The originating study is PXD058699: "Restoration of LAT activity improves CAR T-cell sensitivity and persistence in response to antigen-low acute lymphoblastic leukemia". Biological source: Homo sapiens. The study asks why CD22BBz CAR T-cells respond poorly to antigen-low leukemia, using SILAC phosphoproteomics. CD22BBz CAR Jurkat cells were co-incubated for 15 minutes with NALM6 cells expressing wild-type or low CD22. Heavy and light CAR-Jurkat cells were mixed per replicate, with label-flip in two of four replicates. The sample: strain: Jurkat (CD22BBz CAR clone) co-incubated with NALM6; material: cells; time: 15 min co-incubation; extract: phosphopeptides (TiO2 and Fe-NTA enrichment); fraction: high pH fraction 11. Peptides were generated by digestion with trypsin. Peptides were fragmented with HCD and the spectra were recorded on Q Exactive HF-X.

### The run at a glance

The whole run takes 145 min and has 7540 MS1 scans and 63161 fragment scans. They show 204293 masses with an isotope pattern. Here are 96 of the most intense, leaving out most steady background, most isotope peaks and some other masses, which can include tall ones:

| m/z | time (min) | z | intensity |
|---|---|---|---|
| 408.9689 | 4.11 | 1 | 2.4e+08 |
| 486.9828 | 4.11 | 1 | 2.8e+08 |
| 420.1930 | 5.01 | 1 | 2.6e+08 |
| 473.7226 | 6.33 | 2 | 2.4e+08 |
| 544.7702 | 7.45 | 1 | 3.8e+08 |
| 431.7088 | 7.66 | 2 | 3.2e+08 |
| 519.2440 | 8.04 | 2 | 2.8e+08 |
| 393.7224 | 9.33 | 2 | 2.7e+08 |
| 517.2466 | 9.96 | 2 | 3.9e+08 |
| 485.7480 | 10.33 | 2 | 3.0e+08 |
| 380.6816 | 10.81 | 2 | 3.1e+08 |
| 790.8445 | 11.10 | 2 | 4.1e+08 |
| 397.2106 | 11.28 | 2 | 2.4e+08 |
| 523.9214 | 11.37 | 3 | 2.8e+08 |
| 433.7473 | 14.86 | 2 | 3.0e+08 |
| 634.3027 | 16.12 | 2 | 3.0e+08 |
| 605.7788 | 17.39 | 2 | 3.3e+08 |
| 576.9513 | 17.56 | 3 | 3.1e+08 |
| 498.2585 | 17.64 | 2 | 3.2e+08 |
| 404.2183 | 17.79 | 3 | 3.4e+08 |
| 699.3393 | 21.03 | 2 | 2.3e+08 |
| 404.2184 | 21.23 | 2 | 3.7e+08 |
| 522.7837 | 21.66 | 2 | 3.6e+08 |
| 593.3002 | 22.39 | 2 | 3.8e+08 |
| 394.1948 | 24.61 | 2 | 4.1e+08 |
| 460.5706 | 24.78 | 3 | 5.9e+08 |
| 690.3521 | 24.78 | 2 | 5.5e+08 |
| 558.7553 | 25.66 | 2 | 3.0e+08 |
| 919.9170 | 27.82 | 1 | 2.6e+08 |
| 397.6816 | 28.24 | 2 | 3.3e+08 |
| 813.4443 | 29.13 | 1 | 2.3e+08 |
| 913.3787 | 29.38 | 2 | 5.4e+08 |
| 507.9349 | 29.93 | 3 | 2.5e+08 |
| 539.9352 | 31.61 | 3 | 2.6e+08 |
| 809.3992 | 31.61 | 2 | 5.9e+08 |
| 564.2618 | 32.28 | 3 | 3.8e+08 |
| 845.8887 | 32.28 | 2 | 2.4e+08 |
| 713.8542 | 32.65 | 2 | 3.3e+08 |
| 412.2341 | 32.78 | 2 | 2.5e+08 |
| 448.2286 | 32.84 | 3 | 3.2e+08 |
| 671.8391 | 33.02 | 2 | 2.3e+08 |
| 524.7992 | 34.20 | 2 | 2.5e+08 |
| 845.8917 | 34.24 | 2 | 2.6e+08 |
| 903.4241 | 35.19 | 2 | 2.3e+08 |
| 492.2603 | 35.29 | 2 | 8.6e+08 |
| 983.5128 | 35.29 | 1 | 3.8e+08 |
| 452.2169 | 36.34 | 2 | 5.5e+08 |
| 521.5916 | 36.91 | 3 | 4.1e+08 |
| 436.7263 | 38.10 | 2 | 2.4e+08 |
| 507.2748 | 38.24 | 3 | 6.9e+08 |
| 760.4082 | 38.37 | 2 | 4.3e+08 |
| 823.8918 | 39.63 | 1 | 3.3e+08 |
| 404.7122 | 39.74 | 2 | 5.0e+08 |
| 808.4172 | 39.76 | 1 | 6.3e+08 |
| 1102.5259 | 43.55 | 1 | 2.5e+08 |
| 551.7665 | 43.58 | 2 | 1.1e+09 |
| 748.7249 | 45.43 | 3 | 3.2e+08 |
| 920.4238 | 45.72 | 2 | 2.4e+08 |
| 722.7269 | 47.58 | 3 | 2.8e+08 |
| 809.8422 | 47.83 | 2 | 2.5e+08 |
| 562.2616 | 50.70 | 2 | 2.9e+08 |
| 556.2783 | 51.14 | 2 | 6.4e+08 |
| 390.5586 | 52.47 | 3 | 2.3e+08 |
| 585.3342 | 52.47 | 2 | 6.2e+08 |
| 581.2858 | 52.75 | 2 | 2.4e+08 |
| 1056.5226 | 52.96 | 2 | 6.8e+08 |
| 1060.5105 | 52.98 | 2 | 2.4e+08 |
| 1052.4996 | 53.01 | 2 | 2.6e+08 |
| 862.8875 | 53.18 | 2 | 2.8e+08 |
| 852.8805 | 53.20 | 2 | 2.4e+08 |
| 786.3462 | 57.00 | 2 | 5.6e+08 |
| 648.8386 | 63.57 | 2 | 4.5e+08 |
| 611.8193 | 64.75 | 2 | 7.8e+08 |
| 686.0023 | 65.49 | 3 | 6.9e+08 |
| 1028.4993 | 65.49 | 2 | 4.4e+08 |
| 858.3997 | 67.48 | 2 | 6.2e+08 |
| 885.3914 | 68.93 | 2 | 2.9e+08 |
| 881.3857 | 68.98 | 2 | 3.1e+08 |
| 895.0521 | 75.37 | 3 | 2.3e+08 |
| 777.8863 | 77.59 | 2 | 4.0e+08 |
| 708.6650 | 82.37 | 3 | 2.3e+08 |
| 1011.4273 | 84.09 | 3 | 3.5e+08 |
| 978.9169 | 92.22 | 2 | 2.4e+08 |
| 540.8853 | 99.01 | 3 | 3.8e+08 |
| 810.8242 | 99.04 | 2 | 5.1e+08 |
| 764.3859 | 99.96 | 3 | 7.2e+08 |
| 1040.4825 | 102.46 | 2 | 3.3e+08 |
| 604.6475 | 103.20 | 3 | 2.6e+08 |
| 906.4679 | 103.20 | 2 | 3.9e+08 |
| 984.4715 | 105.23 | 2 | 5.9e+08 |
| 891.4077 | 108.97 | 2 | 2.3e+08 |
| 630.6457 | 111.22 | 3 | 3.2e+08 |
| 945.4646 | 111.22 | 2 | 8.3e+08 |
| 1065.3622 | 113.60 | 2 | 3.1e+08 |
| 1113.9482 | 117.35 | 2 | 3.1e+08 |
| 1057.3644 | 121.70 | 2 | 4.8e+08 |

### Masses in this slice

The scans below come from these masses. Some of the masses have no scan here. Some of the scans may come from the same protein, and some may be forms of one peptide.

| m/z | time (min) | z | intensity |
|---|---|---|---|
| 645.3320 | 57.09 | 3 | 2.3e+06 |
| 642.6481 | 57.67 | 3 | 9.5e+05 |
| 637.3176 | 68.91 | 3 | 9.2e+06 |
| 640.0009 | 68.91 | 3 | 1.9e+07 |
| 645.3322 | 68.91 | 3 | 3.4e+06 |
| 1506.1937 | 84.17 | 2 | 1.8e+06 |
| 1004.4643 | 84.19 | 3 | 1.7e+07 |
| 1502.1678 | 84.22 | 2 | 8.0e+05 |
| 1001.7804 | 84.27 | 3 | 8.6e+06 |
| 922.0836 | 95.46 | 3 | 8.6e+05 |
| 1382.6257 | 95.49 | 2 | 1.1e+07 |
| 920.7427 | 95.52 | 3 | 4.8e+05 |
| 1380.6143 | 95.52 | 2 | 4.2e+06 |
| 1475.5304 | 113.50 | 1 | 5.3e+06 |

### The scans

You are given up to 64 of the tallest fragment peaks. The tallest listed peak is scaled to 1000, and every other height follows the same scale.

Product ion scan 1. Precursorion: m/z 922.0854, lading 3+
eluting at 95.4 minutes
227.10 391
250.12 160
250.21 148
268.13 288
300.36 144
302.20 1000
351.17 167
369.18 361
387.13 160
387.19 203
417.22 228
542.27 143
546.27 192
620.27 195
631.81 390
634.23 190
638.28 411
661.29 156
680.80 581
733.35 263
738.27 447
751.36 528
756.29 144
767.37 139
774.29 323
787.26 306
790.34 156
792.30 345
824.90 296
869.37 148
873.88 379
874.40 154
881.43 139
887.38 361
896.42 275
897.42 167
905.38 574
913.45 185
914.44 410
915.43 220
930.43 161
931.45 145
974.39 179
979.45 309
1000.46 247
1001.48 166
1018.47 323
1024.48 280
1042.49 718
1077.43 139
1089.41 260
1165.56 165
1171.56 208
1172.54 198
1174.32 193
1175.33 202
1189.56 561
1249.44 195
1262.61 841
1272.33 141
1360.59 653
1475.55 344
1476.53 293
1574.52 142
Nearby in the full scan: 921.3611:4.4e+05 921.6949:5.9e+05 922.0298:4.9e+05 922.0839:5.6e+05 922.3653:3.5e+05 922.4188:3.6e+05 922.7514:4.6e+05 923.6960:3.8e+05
Best candidate: DSGSDTASAIIPSTTPSVDSDDES(+79.97)VVK(+4.03)
Match confidence: uncertain
Alternatives: DSGSDTASAIIPSTTPSVDS(+79.97)DDESVVK(+4.03) [outside chance]
Assignments (first sequence): 250.21 = y(2)+; 1077.43 = y(9)+; 1360.59 = y(12)+; 680.80 = y(12)++; 873.88 = y(16)++; 930.43 = y(17)++; 634.23 = b(7)+; 792.30 = b(9)+; 905.38 = b(10)+; 1018.47 = b(11)+; 979.45 = y(9)-H3PO4+; 1165.56 = y(11)-H3PO4+; 1262.61 = y(12)-H3PO4+; 631.81 = y(12)-H3PO4++; 824.90 = y(16)-H3PO4++; 881.43 = y(17)-H3PO4++; 774.29 = b(9)-H2O+; 887.38 = b(10)-H2O+; 1000.46 = b(11)-H2O+; 387.19 = PSTT internal

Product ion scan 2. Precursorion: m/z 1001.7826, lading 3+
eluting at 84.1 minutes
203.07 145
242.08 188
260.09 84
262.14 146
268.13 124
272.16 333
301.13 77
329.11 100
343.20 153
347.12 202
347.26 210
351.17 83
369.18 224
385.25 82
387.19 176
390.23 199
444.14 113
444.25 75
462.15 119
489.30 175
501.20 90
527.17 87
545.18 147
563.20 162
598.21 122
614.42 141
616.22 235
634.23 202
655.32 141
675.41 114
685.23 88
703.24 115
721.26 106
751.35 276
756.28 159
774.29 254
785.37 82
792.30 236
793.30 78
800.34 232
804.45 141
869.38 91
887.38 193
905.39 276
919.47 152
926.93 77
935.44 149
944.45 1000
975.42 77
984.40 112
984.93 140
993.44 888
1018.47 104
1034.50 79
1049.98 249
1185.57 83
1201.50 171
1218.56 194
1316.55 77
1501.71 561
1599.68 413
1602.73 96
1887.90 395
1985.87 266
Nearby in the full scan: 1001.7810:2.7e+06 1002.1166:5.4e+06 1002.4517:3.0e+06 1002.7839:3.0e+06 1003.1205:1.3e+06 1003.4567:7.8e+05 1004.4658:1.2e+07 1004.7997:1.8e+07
Best candidate: DSGSDTASAIIPSTTPSVDS(+79.97)DDESVVKDK
Match confidence: secure
Assignments: 262.14 = y(2)+; 390.23 = y(3)+; 489.30 = y(4)+; 675.41 = y(6)+; 804.45 = y(7)+; 919.47 = y(8)+; 1034.50 = y(9)+; 1201.50 = y(10)+; 1599.68 = y(14)+; 800.34 = y(14)++; 1985.87 = y(18)+; 993.44 = y(18)++; 1049.98 = y(19)++; 203.07 = b(2)+; 260.09 = b(3)+; 347.12 = b(4)+; 462.15 = b(5)+; 563.20 = b(6)+; 634.23 = b(7)+; 721.26 = b(8)+; 792.30 = b(9)+; 905.39 = b(10)+; 1018.47 = b(11)+; 1501.71 = b(16)+; 1218.56 = y(11)-H3PO4+; 751.35 = y(14)-H3PO4++; 1887.90 = y(18)-H3PO4+; 944.45 = y(18)-H3PO4++; 984.93 = y(18)-NH3++; 242.08 = b(3)-H2O+; 329.11 = b(4)-H2O+; 444.14 = b(5)-H2O+; 545.18 = b(6)-H2O+; 616.22 = b(7)-H2O+; 774.29 = b(9)-H2O+; 887.38 = b(10)-H2O+; 272.16 = SAI internal; 343.20 = VKD internal; 385.25 = SAII internal; 387.19 = PSTT internal

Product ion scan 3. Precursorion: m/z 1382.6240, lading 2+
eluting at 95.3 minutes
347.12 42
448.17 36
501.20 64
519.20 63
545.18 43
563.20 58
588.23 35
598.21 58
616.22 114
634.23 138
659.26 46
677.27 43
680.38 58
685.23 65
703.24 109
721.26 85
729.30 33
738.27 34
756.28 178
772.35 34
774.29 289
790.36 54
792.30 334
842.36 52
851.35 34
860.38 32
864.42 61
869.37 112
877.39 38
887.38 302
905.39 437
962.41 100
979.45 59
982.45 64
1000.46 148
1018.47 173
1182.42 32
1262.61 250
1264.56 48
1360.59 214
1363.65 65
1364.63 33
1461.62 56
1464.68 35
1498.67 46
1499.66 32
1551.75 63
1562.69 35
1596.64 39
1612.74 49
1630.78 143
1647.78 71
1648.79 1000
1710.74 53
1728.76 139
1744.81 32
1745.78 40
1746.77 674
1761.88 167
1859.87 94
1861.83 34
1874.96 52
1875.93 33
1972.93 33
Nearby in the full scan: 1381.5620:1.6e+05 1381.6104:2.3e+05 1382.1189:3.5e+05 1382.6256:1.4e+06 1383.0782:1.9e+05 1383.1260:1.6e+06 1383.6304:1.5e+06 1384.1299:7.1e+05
Compared with scan 2, the neutral mass is about 239.09 Da lighter. Shared peaks include scan 2's b(4)+, b(6)+, b(7)+, b(8)+, b(9)+, b(10)+ and b(11)+. Shifted by that mass: scan 2's y(8)+ to 680.38 (y(6)+ here), y(10)+ to 962.41 (y(8)+ here), y(14)+ to 1360.59 (y(12)+ here), y(18)+ to 1746.77 (y(16)+ here).
Best candidate: DSGSDTASAIIPSTTPSVDS(+79.97)DDESVVK(+4.03)
Match confidence: favoured
Alternatives: DSGSDTASAIIPSTTPSVDSDDES(+79.97)VVK(+4.03) [outside chance]
Assignments (first sequence): 680.38 = y(6)+; 962.41 = y(8)+; 1360.59 = y(12)+; 1461.62 = y(13)+; 1562.69 = y(14)+; 1746.77 = y(16)+; 1859.87 = y(17)+; 1972.93 = y(18)+; 347.12 = b(4)+; 563.20 = b(6)+; 634.23 = b(7)+; 721.26 = b(8)+; 792.30 = b(9)+; 905.39 = b(10)+; 1018.47 = b(11)+; 864.42 = y(8)-H3PO4+; 979.45 = y(9)-H3PO4+; 1262.61 = y(12)-H3PO4+; 1363.65 = y(13)-H3PO4+; 1551.75 = y(15)-H3PO4+; 1648.79 = y(16)-H3PO4+; 1728.76 = y(16)-H2O+; 1761.88 = y(17)-H3PO4+; 1874.96 = y(18)-H3PO4+; 545.18 = b(6)-H2O+; 616.22 = b(7)-H2O+; 774.29 = b(9)-H2O+; 887.38 = b(10)-H2O+; 1000.46 = b(11)-H2O+; 877.39 = a(10)+

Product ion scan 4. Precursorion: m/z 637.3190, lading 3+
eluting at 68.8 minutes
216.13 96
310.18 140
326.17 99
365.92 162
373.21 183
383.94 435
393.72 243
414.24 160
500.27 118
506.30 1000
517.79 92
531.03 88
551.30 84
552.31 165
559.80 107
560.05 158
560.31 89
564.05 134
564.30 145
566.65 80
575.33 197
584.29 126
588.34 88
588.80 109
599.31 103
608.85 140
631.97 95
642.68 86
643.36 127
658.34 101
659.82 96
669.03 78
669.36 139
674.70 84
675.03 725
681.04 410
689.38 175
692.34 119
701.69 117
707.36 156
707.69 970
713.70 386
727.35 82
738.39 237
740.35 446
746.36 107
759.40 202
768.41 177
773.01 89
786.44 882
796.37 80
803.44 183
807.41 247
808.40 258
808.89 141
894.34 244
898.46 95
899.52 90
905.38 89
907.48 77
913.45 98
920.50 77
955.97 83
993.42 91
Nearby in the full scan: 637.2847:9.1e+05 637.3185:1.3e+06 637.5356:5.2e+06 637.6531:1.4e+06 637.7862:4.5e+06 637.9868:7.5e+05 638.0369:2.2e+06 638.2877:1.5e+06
Best candidate: TPLSQS(+79.97)MSVLPTSKPEK
Match confidence: uncertain
Alternatives: T(+79.97)PLSQSMSVLPTSKPEK [outside chance]; TPLSQSMS(+79.97)VLPTSKPEK [outside chance]; TPLS(+79.97)QSMSVLPTSKPEK [outside chance]
Assignments (first sequence): 373.21 = y(3)+; 588.34 = y(5)+; 689.38 = y(6)+; 786.44 = y(7)+; 393.72 = y(7)++; 899.52 = y(8)+; 727.35 = b(7)-H3PO4+; 894.34 = b(8)-H2O+; 913.45 = b(9)-H3PO4+; 993.42 = b(9)-H2O+; 808.89 = b(15)-H2O++; 414.24 = PTSK internal

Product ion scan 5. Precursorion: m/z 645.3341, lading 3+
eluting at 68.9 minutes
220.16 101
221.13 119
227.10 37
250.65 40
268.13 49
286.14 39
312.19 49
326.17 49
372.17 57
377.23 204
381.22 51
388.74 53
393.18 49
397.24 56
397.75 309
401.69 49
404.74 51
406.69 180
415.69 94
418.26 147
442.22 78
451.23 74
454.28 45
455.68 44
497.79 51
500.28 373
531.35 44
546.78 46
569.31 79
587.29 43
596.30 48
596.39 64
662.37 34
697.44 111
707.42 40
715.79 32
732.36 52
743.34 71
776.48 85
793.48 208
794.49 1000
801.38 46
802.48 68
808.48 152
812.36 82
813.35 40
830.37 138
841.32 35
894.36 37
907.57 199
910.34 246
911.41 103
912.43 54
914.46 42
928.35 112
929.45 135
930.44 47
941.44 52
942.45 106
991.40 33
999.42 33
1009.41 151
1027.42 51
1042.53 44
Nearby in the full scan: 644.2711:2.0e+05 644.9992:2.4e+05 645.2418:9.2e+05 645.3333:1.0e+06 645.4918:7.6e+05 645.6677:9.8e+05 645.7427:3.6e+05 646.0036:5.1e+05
Best candidate: T(+79.97)PLSQSM(+15.99)SVLPTSK(+4.03)PEK(+4.03)
Match confidence: uncertain
Alternatives: TPLSQS(+79.97)M(+15.99)SVLPTSK(+4.03)PEK(+4.03) [outside chance]; TPLS(+79.97)QSM(+15.99)SVLPTSK(+4.03)PEK(+4.03) [outside chance]
Assignments (first sequence): 377.23 = y(3)+; 596.39 = y(5)+; 697.44 = y(6)+; 794.49 = y(7)+; 397.75 = y(7)++; 907.57 = y(8)+; 454.28 = y(8)++; 841.32 = b(7)+; 928.35 = b(8)+; 1027.42 = b(9)+; 776.48 = y(7)-H2O+; 388.74 = y(7)-H2O++; 596.30 = b(6)-H3PO4+; 743.34 = b(7)-H3PO4+; 830.37 = b(8)-H3PO4+; 910.34 = b(8)-H2O+; 929.45 = b(9)-H3PO4+; 1009.41 = b(9)-H2O+; 1042.53 = b(10)-H3PO4+; 999.42 = a(9)+; 220.16 = SK(+4.03) internal; 227.10 = PE internal; 268.13 = PTS-H2O internal; 286.14 = PTS internal; 312.19 = LPT internal; 397.24 = SVLP internal; 418.26 = PTSK(+4.03) internal

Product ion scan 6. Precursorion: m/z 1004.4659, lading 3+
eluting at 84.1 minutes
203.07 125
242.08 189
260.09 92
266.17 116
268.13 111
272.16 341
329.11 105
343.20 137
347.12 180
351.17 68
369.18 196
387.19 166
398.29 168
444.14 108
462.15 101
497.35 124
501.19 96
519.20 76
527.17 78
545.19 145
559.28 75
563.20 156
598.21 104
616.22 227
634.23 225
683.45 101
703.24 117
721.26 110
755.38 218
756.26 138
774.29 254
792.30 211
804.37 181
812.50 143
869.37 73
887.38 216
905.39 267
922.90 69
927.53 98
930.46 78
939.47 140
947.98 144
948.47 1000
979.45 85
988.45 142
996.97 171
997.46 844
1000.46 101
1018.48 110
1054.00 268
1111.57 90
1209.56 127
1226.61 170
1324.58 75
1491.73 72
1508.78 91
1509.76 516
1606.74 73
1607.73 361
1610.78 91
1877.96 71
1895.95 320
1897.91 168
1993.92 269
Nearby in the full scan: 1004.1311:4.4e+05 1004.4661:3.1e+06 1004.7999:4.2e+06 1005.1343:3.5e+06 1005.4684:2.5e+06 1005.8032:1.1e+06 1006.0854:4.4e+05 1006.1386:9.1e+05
Compared with scan 2, this peptide measures about 8.05 Da heavier. Shared peaks include that scan's b(4)+, b(5)+, b(6)+, b(7)+, b(8)+, b(9)+, b(10)+ and b(11)+. Shifted by that mass: that scan's y(3)+ to 398.29, y(4)+ to 497.35, y(6)+ to 683.45, y(7)+ to 812.50, y(8)+ to 927.53.
Best candidate: DSGSDTASAIIPSTTPSVDS(+79.97)DDESVVK(+4.03)DK(+4.03)
Match confidence: secure
Assignments: 266.17 = y(2)+; 398.29 = y(3)+; 497.35 = y(4)+; 683.45 = y(6)+; 812.50 = y(7)+; 927.53 = y(8)+; 1209.56 = y(10)+; 1324.58 = y(11)+; 1607.73 = y(14)+; 804.37 = y(14)++; 1993.92 = y(18)+; 997.46 = y(18)++; 1054.00 = y(19)++; 203.07 = b(2)+; 260.09 = b(3)+; 347.12 = b(4)+; 462.15 = b(5)+; 563.20 = b(6)+; 634.23 = b(7)+; 721.26 = b(8)+; 792.30 = b(9)+; 905.39 = b(10)+; 1018.48 = b(11)+; 1111.57 = y(10)-H3PO4+; 1226.61 = y(11)-H3PO4+; 1509.76 = y(14)-H3PO4+; 755.38 = y(14)-H3PO4++; 1895.95 = y(18)-H3PO4+; 948.47 = y(18)-H3PO4++; 988.45 = y(18)-H2O++; 242.08 = b(3)-H2O+; 329.11 = b(4)-H2O+; 444.14 = b(5)-H2O+; 545.19 = b(6)-H2O+; 616.22 = b(7)-H2O+; 774.29 = b(9)-H2O+; 887.38 = b(10)-H2O+; 1000.46 = b(11)-H2O+; 272.16 = SAI internal; 343.20 = ASAI internal; 387.19 = PSTT internal

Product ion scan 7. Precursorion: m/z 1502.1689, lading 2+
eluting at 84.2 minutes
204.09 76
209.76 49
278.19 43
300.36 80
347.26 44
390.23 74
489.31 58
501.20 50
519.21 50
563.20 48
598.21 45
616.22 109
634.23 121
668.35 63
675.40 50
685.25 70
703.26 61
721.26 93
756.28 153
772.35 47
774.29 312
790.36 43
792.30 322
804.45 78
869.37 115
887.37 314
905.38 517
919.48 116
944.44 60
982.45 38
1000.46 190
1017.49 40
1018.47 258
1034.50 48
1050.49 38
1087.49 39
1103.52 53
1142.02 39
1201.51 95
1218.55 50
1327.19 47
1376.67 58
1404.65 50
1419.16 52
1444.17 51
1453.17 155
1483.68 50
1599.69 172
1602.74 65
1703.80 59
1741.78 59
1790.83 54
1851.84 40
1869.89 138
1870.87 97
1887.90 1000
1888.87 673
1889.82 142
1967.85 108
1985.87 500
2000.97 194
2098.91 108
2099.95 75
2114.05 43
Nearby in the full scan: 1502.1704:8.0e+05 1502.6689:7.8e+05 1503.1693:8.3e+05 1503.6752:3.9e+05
The same neutral mass as scan 2, in a different charge state and at about the same time. The peaks in common include that scan's y(4)+, y(6)+, y(7)+, y(8)+, y(9)+, y(10)+, y(14)+ and y(18)+.
Best candidate: DSGSDTASAIIPSTTPSVDS(+79.97)DDESVVKDK
Match confidence: secure
Assignments: 390.23 = y(3)+; 489.31 = y(4)+; 675.40 = y(6)+; 804.45 = y(7)+; 919.48 = y(8)+; 1034.50 = y(9)+; 1201.51 = y(10)+; 1599.69 = y(14)+; 1985.87 = y(18)+; 2098.91 = y(19)+; 1142.02 = y(21)++; 563.20 = b(6)+; 634.23 = b(7)+; 721.26 = b(8)+; 792.30 = b(9)+; 905.38 = b(10)+; 1018.47 = b(11)+; 1404.65 = b(15)+; 1017.49 = y(9)-NH3+; 1103.52 = y(10)-H3PO4+; 1218.55 = y(11)-H3PO4+; 1602.74 = y(15)-H3PO4+; 1703.80 = y(16)-H3PO4+; 1790.83 = y(17)-H3PO4+; 1887.90 = y(18)-H3PO4+; 1967.85 = y(18)-H2O+; 944.44 = y(18)-H3PO4++; 2000.97 = y(19)-H3PO4+; 2114.05 = y(20)-H3PO4+; 616.22 = b(7)-H2O+; 703.26 = b(8)-H2O+; 774.29 = b(9)-H2O+; 887.37 = b(10)-H2O+; 1000.46 = b(11)-H2O+; 1483.68 = b(16)-H2O+; 1376.67 = a(15)+; 1453.17 = precursor-H3PO4++

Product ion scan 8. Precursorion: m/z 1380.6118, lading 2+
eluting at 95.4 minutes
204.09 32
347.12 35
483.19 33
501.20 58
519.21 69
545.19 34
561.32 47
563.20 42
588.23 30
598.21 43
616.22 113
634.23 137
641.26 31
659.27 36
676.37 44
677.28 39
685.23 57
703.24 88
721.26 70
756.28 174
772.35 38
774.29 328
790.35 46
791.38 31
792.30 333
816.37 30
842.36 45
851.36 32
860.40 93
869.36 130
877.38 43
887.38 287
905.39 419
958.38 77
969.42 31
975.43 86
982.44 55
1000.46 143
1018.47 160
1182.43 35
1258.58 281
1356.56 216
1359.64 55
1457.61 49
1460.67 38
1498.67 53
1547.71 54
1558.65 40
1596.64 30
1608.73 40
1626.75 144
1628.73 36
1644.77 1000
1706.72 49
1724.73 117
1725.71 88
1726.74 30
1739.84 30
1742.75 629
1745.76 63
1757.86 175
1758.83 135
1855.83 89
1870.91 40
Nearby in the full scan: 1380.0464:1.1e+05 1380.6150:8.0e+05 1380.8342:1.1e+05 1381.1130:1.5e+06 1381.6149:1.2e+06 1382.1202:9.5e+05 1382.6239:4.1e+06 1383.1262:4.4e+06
Compared with scan 7, this peptide measures about 243.11 Da lighter. Recurring here: that scan's b(6)+, b(7)+, b(8)+, b(9)+, b(10)+ and b(11)+. Shifted by that mass: that scan's y(7)+ to 561.32 (y(5)+ here), y(9)+ to 791.38 (y(7)+ here), y(10)+ to 958.38 (y(8)+ here), y(14)+ to 1356.56 (y(12)+ here), y(18)+ to 1742.75 (y(16)+ here).
Best candidate: DSGSDTASAIIPSTTPSVDS(+79.97)DDESVVK
Match confidence: secure
Assignments: 561.32 = y(5)+; 791.38 = y(7)+; 958.38 = y(8)+; 1356.56 = y(12)+; 1457.61 = y(13)+; 1558.65 = y(14)+; 1742.75 = y(16)+; 1855.83 = y(17)+; 347.12 = b(4)+; 563.20 = b(6)+; 634.23 = b(7)+; 721.26 = b(8)+; 792.30 = b(9)+; 905.39 = b(10)+; 1018.47 = b(11)+; 860.40 = y(8)-H3PO4+; 975.43 = y(9)-H3PO4+; 1258.58 = y(12)-H3PO4+; 1359.64 = y(13)-H3PO4+; 1460.67 = y(14)-H3PO4+; 1547.71 = y(15)-H3PO4+; 1644.77 = y(16)-H3PO4+; 1724.73 = y(16)-H2O+; 1725.71 = y(16)-NH3+; 1757.86 = y(17)-H3PO4+; 1870.91 = y(18)-H3PO4+; 545.19 = b(6)-H2O+; 616.22 = b(7)-H2O+; 774.29 = b(9)-H2O+; 887.38 = b(10)-H2O+; 1000.46 = b(11)-H2O+

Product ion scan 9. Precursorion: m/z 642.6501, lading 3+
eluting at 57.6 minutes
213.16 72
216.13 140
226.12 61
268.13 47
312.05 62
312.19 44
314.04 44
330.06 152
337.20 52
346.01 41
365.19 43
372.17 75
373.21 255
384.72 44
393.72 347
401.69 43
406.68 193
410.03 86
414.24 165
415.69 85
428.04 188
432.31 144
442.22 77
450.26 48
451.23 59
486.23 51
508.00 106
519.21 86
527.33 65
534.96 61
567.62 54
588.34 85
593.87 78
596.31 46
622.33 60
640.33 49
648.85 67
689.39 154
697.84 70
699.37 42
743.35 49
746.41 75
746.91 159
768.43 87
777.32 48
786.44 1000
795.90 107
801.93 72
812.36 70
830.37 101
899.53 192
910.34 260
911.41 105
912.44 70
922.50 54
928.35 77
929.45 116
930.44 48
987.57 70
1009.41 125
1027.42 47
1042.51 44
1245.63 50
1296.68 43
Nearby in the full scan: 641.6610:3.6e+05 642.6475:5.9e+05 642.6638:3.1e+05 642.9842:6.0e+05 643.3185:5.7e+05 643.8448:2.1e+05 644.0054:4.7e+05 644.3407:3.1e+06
Best candidate: TPLSQS(+79.97)M(+15.99)SVLPTSKPEK
Match confidence: uncertain
Alternatives: T(+79.97)PLSQSM(+15.99)SVLPTSKPEK [outside chance]; TPLS(+79.97)QSM(+15.99)SVLPTSKPEK [outside chance]
Assignments (first sequence): 373.21 = y(3)+; 588.34 = y(5)+; 689.39 = y(6)+; 786.44 = y(7)+; 393.72 = y(7)++; 899.53 = y(8)+; 450.26 = y(8)++; 312.19 = b(3)+; 928.35 = b(8)+; 1027.42 = b(9)+; 768.43 = y(7)-H2O+; 384.72 = y(7)-H2O++; 596.31 = b(6)-H3PO4+; 743.35 = b(7)-H3PO4+; 777.32 = b(7)-CH4SO+; 830.37 = b(8)-H3PO4+; 910.34 = b(8)-H2O+; 929.45 = b(9)-H3PO4+; 1009.41 = b(9)-H2O+; 213.16 = VL internal; 216.13 = SK internal; 414.24 = PTSK internal; 640.33 = PTSKPE internal

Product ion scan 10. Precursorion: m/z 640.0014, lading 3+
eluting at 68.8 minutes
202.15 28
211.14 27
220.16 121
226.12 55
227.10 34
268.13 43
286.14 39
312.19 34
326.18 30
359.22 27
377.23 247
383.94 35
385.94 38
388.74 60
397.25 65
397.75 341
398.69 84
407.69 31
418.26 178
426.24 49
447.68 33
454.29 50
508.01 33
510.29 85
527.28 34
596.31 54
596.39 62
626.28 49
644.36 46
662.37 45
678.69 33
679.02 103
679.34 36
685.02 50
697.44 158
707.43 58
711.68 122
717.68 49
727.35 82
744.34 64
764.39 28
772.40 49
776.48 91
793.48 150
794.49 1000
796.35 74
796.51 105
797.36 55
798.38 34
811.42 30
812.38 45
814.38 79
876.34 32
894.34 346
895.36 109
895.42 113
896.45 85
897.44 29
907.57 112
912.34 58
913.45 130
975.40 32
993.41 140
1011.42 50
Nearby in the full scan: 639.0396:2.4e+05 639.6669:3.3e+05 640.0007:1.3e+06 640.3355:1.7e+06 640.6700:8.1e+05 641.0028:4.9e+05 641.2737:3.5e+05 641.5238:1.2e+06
Best candidate: TPLSQS(+79.97)MSVLPTSK(+4.03)PEK(+4.03)
Match confidence: favoured
Alternatives: TPLSQSMS(+79.97)VLPTSK(+4.03)PEK(+4.03) [outside chance]; TPLS(+79.97)QSMSVLPTSK(+4.03)PEK(+4.03) [outside chance]; T(+79.97)PLSQSMSVLPTSK(+4.03)PEK(+4.03) [outside chance]
Assignments (first sequence): 377.23 = y(3)+; 596.39 = y(5)+; 697.44 = y(6)+; 794.49 = y(7)+; 397.75 = y(7)++; 907.57 = y(8)+; 454.29 = y(8)++; 312.19 = b(3)+; 527.28 = b(5)+; 1011.42 = b(9)+; 359.22 = y(3)-H2O+; 776.48 = y(7)-H2O+; 388.74 = y(7)-H2O++; 596.31 = b(6)-H3PO4+; 727.35 = b(7)-H3PO4+; 814.38 = b(8)-H3PO4+; 894.34 = b(8)-H2O+; 913.45 = b(9)-H3PO4+; 993.41 = b(9)-H2O+; 202.15 = SK(+4.03)-H2O internal; 211.14 = PL internal; 220.16 = SK(+4.03) internal; 227.10 = PE internal; 268.13 = PTS-H2O internal; 286.14 = PTS internal; 397.25 = SVLP internal; 418.26 = PTSK(+4.03) internal; 426.24 = PLSQ internal; 644.36 = PTSK(+4.03)PE internal

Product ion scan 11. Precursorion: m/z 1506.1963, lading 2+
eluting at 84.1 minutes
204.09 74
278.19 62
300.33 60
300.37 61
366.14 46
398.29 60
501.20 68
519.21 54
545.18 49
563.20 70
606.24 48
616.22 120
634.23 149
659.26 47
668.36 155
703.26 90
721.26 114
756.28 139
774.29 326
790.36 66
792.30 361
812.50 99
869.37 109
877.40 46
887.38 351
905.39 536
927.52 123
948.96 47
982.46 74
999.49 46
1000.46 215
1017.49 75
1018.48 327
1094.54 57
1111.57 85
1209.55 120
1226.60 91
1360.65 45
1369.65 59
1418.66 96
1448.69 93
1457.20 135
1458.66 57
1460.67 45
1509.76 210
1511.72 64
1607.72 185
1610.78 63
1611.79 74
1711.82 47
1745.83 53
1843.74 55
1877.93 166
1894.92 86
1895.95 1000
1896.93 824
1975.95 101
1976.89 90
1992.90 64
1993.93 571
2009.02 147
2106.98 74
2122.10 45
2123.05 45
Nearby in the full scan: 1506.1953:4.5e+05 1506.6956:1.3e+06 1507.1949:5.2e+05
The same neutral mass as scan 6, in a different charge state and at about the same time. The peaks in common include that scan's b(10)+, b(11)+, y(3)+, y(7)+, y(8)+, y(10)+, y(14)+ and y(18)+.
Best candidate: DSGSDTASAIIPSTTPSVDS(+79.97)DDESVVK(+4.03)DK(+4.03)
Match confidence: secure
Assignments: 398.29 = y(3)+; 812.50 = y(7)+; 927.52 = y(8)+; 1209.55 = y(10)+; 1607.72 = y(14)+; 1993.93 = y(18)+; 2106.98 = y(19)+; 1448.69 = y(28)++; 563.20 = b(6)+; 634.23 = b(7)+; 721.26 = b(8)+; 792.30 = b(9)+; 905.39 = b(10)+; 1018.48 = b(11)+; 1111.57 = y(10)-H3PO4+; 1226.60 = y(11)-H3PO4+; 1509.76 = y(14)-H3PO4+; 1610.78 = y(15)-H3PO4+; 1711.82 = y(16)-H3PO4+; 1895.95 = y(18)-H3PO4+; 1976.89 = y(18)-NH3+; 2009.02 = y(19)-H3PO4+; 2122.10 = y(20)-H3PO4+; 545.18 = b(6)-H2O+; 616.22 = b(7)-H2O+; 703.26 = b(8)-H2O+; 774.29 = b(9)-H2O+; 887.38 = b(10)-H2O+; 1000.46 = b(11)-H2O+; 606.24 = a(7)+; 877.40 = a(10)+; 1457.20 = precursor-H3PO4++; 1611.79 = y(15)-H3PO4+ isotope

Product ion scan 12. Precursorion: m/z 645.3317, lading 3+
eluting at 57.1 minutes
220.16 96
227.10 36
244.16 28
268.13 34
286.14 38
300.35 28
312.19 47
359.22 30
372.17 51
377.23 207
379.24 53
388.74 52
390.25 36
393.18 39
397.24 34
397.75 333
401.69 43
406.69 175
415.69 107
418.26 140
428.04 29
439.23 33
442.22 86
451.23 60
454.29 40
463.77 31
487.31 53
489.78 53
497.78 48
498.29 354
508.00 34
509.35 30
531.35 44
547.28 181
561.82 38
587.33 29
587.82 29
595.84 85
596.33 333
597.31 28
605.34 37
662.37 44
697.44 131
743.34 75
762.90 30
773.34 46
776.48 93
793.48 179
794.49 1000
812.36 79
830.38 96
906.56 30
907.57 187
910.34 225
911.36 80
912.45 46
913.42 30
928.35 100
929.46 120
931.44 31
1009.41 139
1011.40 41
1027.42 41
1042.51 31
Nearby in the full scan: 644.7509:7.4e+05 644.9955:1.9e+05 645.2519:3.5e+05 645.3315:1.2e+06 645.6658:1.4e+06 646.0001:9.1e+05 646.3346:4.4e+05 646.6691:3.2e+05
Best candidate: TPLSQS(+79.97)M(+15.99)SVLPTSK(+4.03)PEK(+4.03)
Match confidence: uncertain
Alternatives: TPLS(+79.97)QSM(+15.99)SVLPTSK(+4.03)PEK(+4.03) [outside chance]; T(+79.97)PLSQSM(+15.99)SVLPTSK(+4.03)PEK(+4.03) [outside chance]
Assignments (first sequence): 377.23 = y(3)+; 509.35 = y(4)+; 697.44 = y(6)+; 794.49 = y(7)+; 397.75 = y(7)++; 907.57 = y(8)+; 454.29 = y(8)++; 312.19 = b(3)+; 928.35 = b(8)+; 1027.42 = b(9)+; 359.22 = y(3)-H2O+; 776.48 = y(7)-H2O+; 388.74 = y(7)-H2O++; 743.34 = b(7)-H3PO4+; 830.38 = b(8)-H3PO4+; 910.34 = b(8)-H2O+; 1009.41 = b(9)-H2O+; 220.16 = SK(+4.03) internal; 227.10 = PE internal; 268.13 = PTS-H2O internal; 286.14 = PTS internal; 397.24 = SVLP internal; 418.26 = PTSK(+4.03) internal

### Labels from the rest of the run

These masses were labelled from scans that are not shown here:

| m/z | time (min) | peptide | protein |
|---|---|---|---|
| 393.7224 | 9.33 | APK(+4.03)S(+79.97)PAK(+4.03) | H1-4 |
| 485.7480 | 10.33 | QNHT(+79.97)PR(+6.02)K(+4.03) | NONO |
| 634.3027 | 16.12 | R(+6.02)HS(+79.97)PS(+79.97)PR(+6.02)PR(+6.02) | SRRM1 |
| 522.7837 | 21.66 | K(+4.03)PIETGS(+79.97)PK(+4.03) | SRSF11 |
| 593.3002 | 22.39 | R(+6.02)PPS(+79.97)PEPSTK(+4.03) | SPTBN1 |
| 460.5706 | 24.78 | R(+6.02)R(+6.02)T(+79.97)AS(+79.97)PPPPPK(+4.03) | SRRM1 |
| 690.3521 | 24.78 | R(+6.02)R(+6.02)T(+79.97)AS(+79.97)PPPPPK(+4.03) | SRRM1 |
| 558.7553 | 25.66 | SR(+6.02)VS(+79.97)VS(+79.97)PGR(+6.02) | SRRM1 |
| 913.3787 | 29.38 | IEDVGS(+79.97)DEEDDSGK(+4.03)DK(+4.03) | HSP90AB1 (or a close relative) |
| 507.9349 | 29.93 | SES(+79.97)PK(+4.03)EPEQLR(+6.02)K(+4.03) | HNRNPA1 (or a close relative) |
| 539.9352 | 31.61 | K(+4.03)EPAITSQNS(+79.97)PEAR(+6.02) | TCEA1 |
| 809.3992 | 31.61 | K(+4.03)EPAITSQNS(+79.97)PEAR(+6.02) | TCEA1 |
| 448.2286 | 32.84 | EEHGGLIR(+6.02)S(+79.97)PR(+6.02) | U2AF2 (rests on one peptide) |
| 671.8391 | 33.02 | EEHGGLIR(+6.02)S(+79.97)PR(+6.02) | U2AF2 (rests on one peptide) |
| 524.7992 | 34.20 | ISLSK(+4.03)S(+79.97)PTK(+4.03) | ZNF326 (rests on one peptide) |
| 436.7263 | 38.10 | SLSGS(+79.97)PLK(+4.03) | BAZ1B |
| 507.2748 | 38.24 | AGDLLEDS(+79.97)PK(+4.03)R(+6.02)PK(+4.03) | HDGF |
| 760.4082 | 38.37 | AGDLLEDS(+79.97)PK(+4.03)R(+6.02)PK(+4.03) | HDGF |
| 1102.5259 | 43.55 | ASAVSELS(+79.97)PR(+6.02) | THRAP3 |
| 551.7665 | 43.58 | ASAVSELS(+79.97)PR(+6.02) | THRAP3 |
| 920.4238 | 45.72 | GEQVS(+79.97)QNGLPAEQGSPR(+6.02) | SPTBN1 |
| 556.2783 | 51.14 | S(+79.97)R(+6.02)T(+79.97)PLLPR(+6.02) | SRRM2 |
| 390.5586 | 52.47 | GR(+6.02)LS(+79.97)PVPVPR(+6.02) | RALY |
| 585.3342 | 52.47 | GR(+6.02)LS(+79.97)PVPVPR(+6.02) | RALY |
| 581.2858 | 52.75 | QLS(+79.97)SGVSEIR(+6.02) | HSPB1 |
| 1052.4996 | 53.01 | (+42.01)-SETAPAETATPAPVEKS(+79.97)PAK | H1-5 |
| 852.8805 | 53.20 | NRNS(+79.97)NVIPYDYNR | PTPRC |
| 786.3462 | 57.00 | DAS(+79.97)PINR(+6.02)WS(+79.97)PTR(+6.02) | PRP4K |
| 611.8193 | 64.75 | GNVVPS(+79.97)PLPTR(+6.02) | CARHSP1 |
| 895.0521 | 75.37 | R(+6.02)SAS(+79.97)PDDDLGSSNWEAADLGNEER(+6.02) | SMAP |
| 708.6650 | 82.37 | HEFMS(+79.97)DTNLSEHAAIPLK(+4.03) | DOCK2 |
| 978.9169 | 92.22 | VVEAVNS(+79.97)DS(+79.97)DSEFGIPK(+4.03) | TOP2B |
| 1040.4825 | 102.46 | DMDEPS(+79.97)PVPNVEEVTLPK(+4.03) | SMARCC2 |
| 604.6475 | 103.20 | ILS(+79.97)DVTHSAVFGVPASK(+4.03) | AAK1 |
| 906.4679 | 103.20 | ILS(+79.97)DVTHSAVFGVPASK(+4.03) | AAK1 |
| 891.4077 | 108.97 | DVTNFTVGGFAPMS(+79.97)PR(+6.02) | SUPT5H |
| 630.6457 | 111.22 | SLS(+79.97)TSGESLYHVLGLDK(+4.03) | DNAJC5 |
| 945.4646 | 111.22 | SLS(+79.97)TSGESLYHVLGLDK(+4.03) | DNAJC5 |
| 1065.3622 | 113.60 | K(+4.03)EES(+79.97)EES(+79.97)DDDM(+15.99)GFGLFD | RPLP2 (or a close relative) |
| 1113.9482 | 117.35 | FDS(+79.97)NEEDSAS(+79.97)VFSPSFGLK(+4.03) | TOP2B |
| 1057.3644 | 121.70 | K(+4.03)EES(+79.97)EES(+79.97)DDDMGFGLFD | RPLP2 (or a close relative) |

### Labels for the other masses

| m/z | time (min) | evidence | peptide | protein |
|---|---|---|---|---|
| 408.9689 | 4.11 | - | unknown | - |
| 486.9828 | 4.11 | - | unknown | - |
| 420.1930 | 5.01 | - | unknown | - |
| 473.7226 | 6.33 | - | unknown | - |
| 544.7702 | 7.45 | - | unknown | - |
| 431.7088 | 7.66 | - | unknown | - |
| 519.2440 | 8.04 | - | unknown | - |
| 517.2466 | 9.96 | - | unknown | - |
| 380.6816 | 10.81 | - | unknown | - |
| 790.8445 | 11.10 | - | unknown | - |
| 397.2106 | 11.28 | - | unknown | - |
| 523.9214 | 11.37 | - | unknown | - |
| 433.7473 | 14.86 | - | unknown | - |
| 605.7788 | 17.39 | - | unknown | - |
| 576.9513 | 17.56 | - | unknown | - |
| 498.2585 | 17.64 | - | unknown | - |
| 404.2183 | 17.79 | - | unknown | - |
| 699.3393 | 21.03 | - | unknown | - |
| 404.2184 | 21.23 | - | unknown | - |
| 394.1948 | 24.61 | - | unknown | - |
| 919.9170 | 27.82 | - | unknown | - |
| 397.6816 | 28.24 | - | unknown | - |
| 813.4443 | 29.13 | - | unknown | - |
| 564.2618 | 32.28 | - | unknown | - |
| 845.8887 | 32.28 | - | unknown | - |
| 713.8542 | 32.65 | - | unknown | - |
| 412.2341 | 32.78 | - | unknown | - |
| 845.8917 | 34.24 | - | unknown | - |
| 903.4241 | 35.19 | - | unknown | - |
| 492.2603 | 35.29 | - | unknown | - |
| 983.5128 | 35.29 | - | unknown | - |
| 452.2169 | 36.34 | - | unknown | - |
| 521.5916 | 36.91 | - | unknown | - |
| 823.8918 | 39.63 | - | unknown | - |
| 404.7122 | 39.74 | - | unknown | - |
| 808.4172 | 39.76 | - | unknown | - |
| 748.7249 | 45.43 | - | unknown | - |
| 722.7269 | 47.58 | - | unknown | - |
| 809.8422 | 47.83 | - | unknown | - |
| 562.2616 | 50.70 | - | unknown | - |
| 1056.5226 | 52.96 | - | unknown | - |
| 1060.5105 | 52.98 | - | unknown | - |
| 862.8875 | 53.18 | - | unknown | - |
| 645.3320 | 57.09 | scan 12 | TPLSQS(+79.97)M(+15.99)SVLPTSK(+4.03)PEK(+4.03) (site uncertain) | RAB11FIP1 |
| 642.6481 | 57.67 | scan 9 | TPLSQS(+79.97)M(+15.99)SVLPTSKPEK (site uncertain) | RAB11FIP1 |
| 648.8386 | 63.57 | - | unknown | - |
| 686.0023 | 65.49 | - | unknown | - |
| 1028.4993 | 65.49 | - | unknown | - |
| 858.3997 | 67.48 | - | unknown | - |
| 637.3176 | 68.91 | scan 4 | TPLSQS(+79.97)MSVLPTSKPEK (site uncertain) | RAB11FIP1 |
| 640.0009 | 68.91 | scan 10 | TPLSQS(+79.97)MSVLPTSK(+4.03)PEK(+4.03) (site uncertain) | RAB11FIP1 |
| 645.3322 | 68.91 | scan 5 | T(+79.97)PLSQSM(+15.99)SVLPTSK(+4.03)PEK(+4.03) (site uncertain) | RAB11FIP1 |
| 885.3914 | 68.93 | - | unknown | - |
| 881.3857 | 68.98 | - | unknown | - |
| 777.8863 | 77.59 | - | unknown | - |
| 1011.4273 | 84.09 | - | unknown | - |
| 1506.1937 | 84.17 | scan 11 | DSGSDTASAIIPSTTPSVDS(+79.97)DDESVVK(+4.03)DK(+4.03) | RAB11FIP1 |
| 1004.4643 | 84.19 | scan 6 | DSGSDTASAIIPSTTPSVDS(+79.97)DDESVVK(+4.03)DK(+4.03) | RAB11FIP1 |
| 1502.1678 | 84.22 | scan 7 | DSGSDTASAIIPSTTPSVDS(+79.97)DDESVVKDK | RAB11FIP1 |
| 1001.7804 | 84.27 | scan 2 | DSGSDTASAIIPSTTPSVDS(+79.97)DDESVVKDK | RAB11FIP1 |
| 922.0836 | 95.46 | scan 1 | DSGSDTASAIIPSTTPSVDSDDES(+79.97)VVK(+4.03) (site uncertain) | RAB11FIP1 |
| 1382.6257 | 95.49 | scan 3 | DSGSDTASAIIPSTTPSVDS(+79.97)DDESVVK(+4.03) (site uncertain) | RAB11FIP1 |
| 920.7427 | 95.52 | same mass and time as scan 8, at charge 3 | DSGSDTASAIIPSTTPSVDS(+79.97)DDESVVK | RAB11FIP1 |
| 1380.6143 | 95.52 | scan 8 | DSGSDTASAIIPSTTPSVDS(+79.97)DDESVVK | RAB11FIP1 |
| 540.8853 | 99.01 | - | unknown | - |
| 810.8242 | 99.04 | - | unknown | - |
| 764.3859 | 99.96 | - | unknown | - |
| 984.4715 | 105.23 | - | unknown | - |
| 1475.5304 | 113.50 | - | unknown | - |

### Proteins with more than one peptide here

- Scans 1, 2, 3, 4, 5, 6, 7, 8, 9, 10, 11 and 12: 3 peptides of Rab11 family-interacting protein 1 (RAB11FIP1, Q6WKZ4). These scans cover residues 183-211 and 229-245 of its 1283 residues.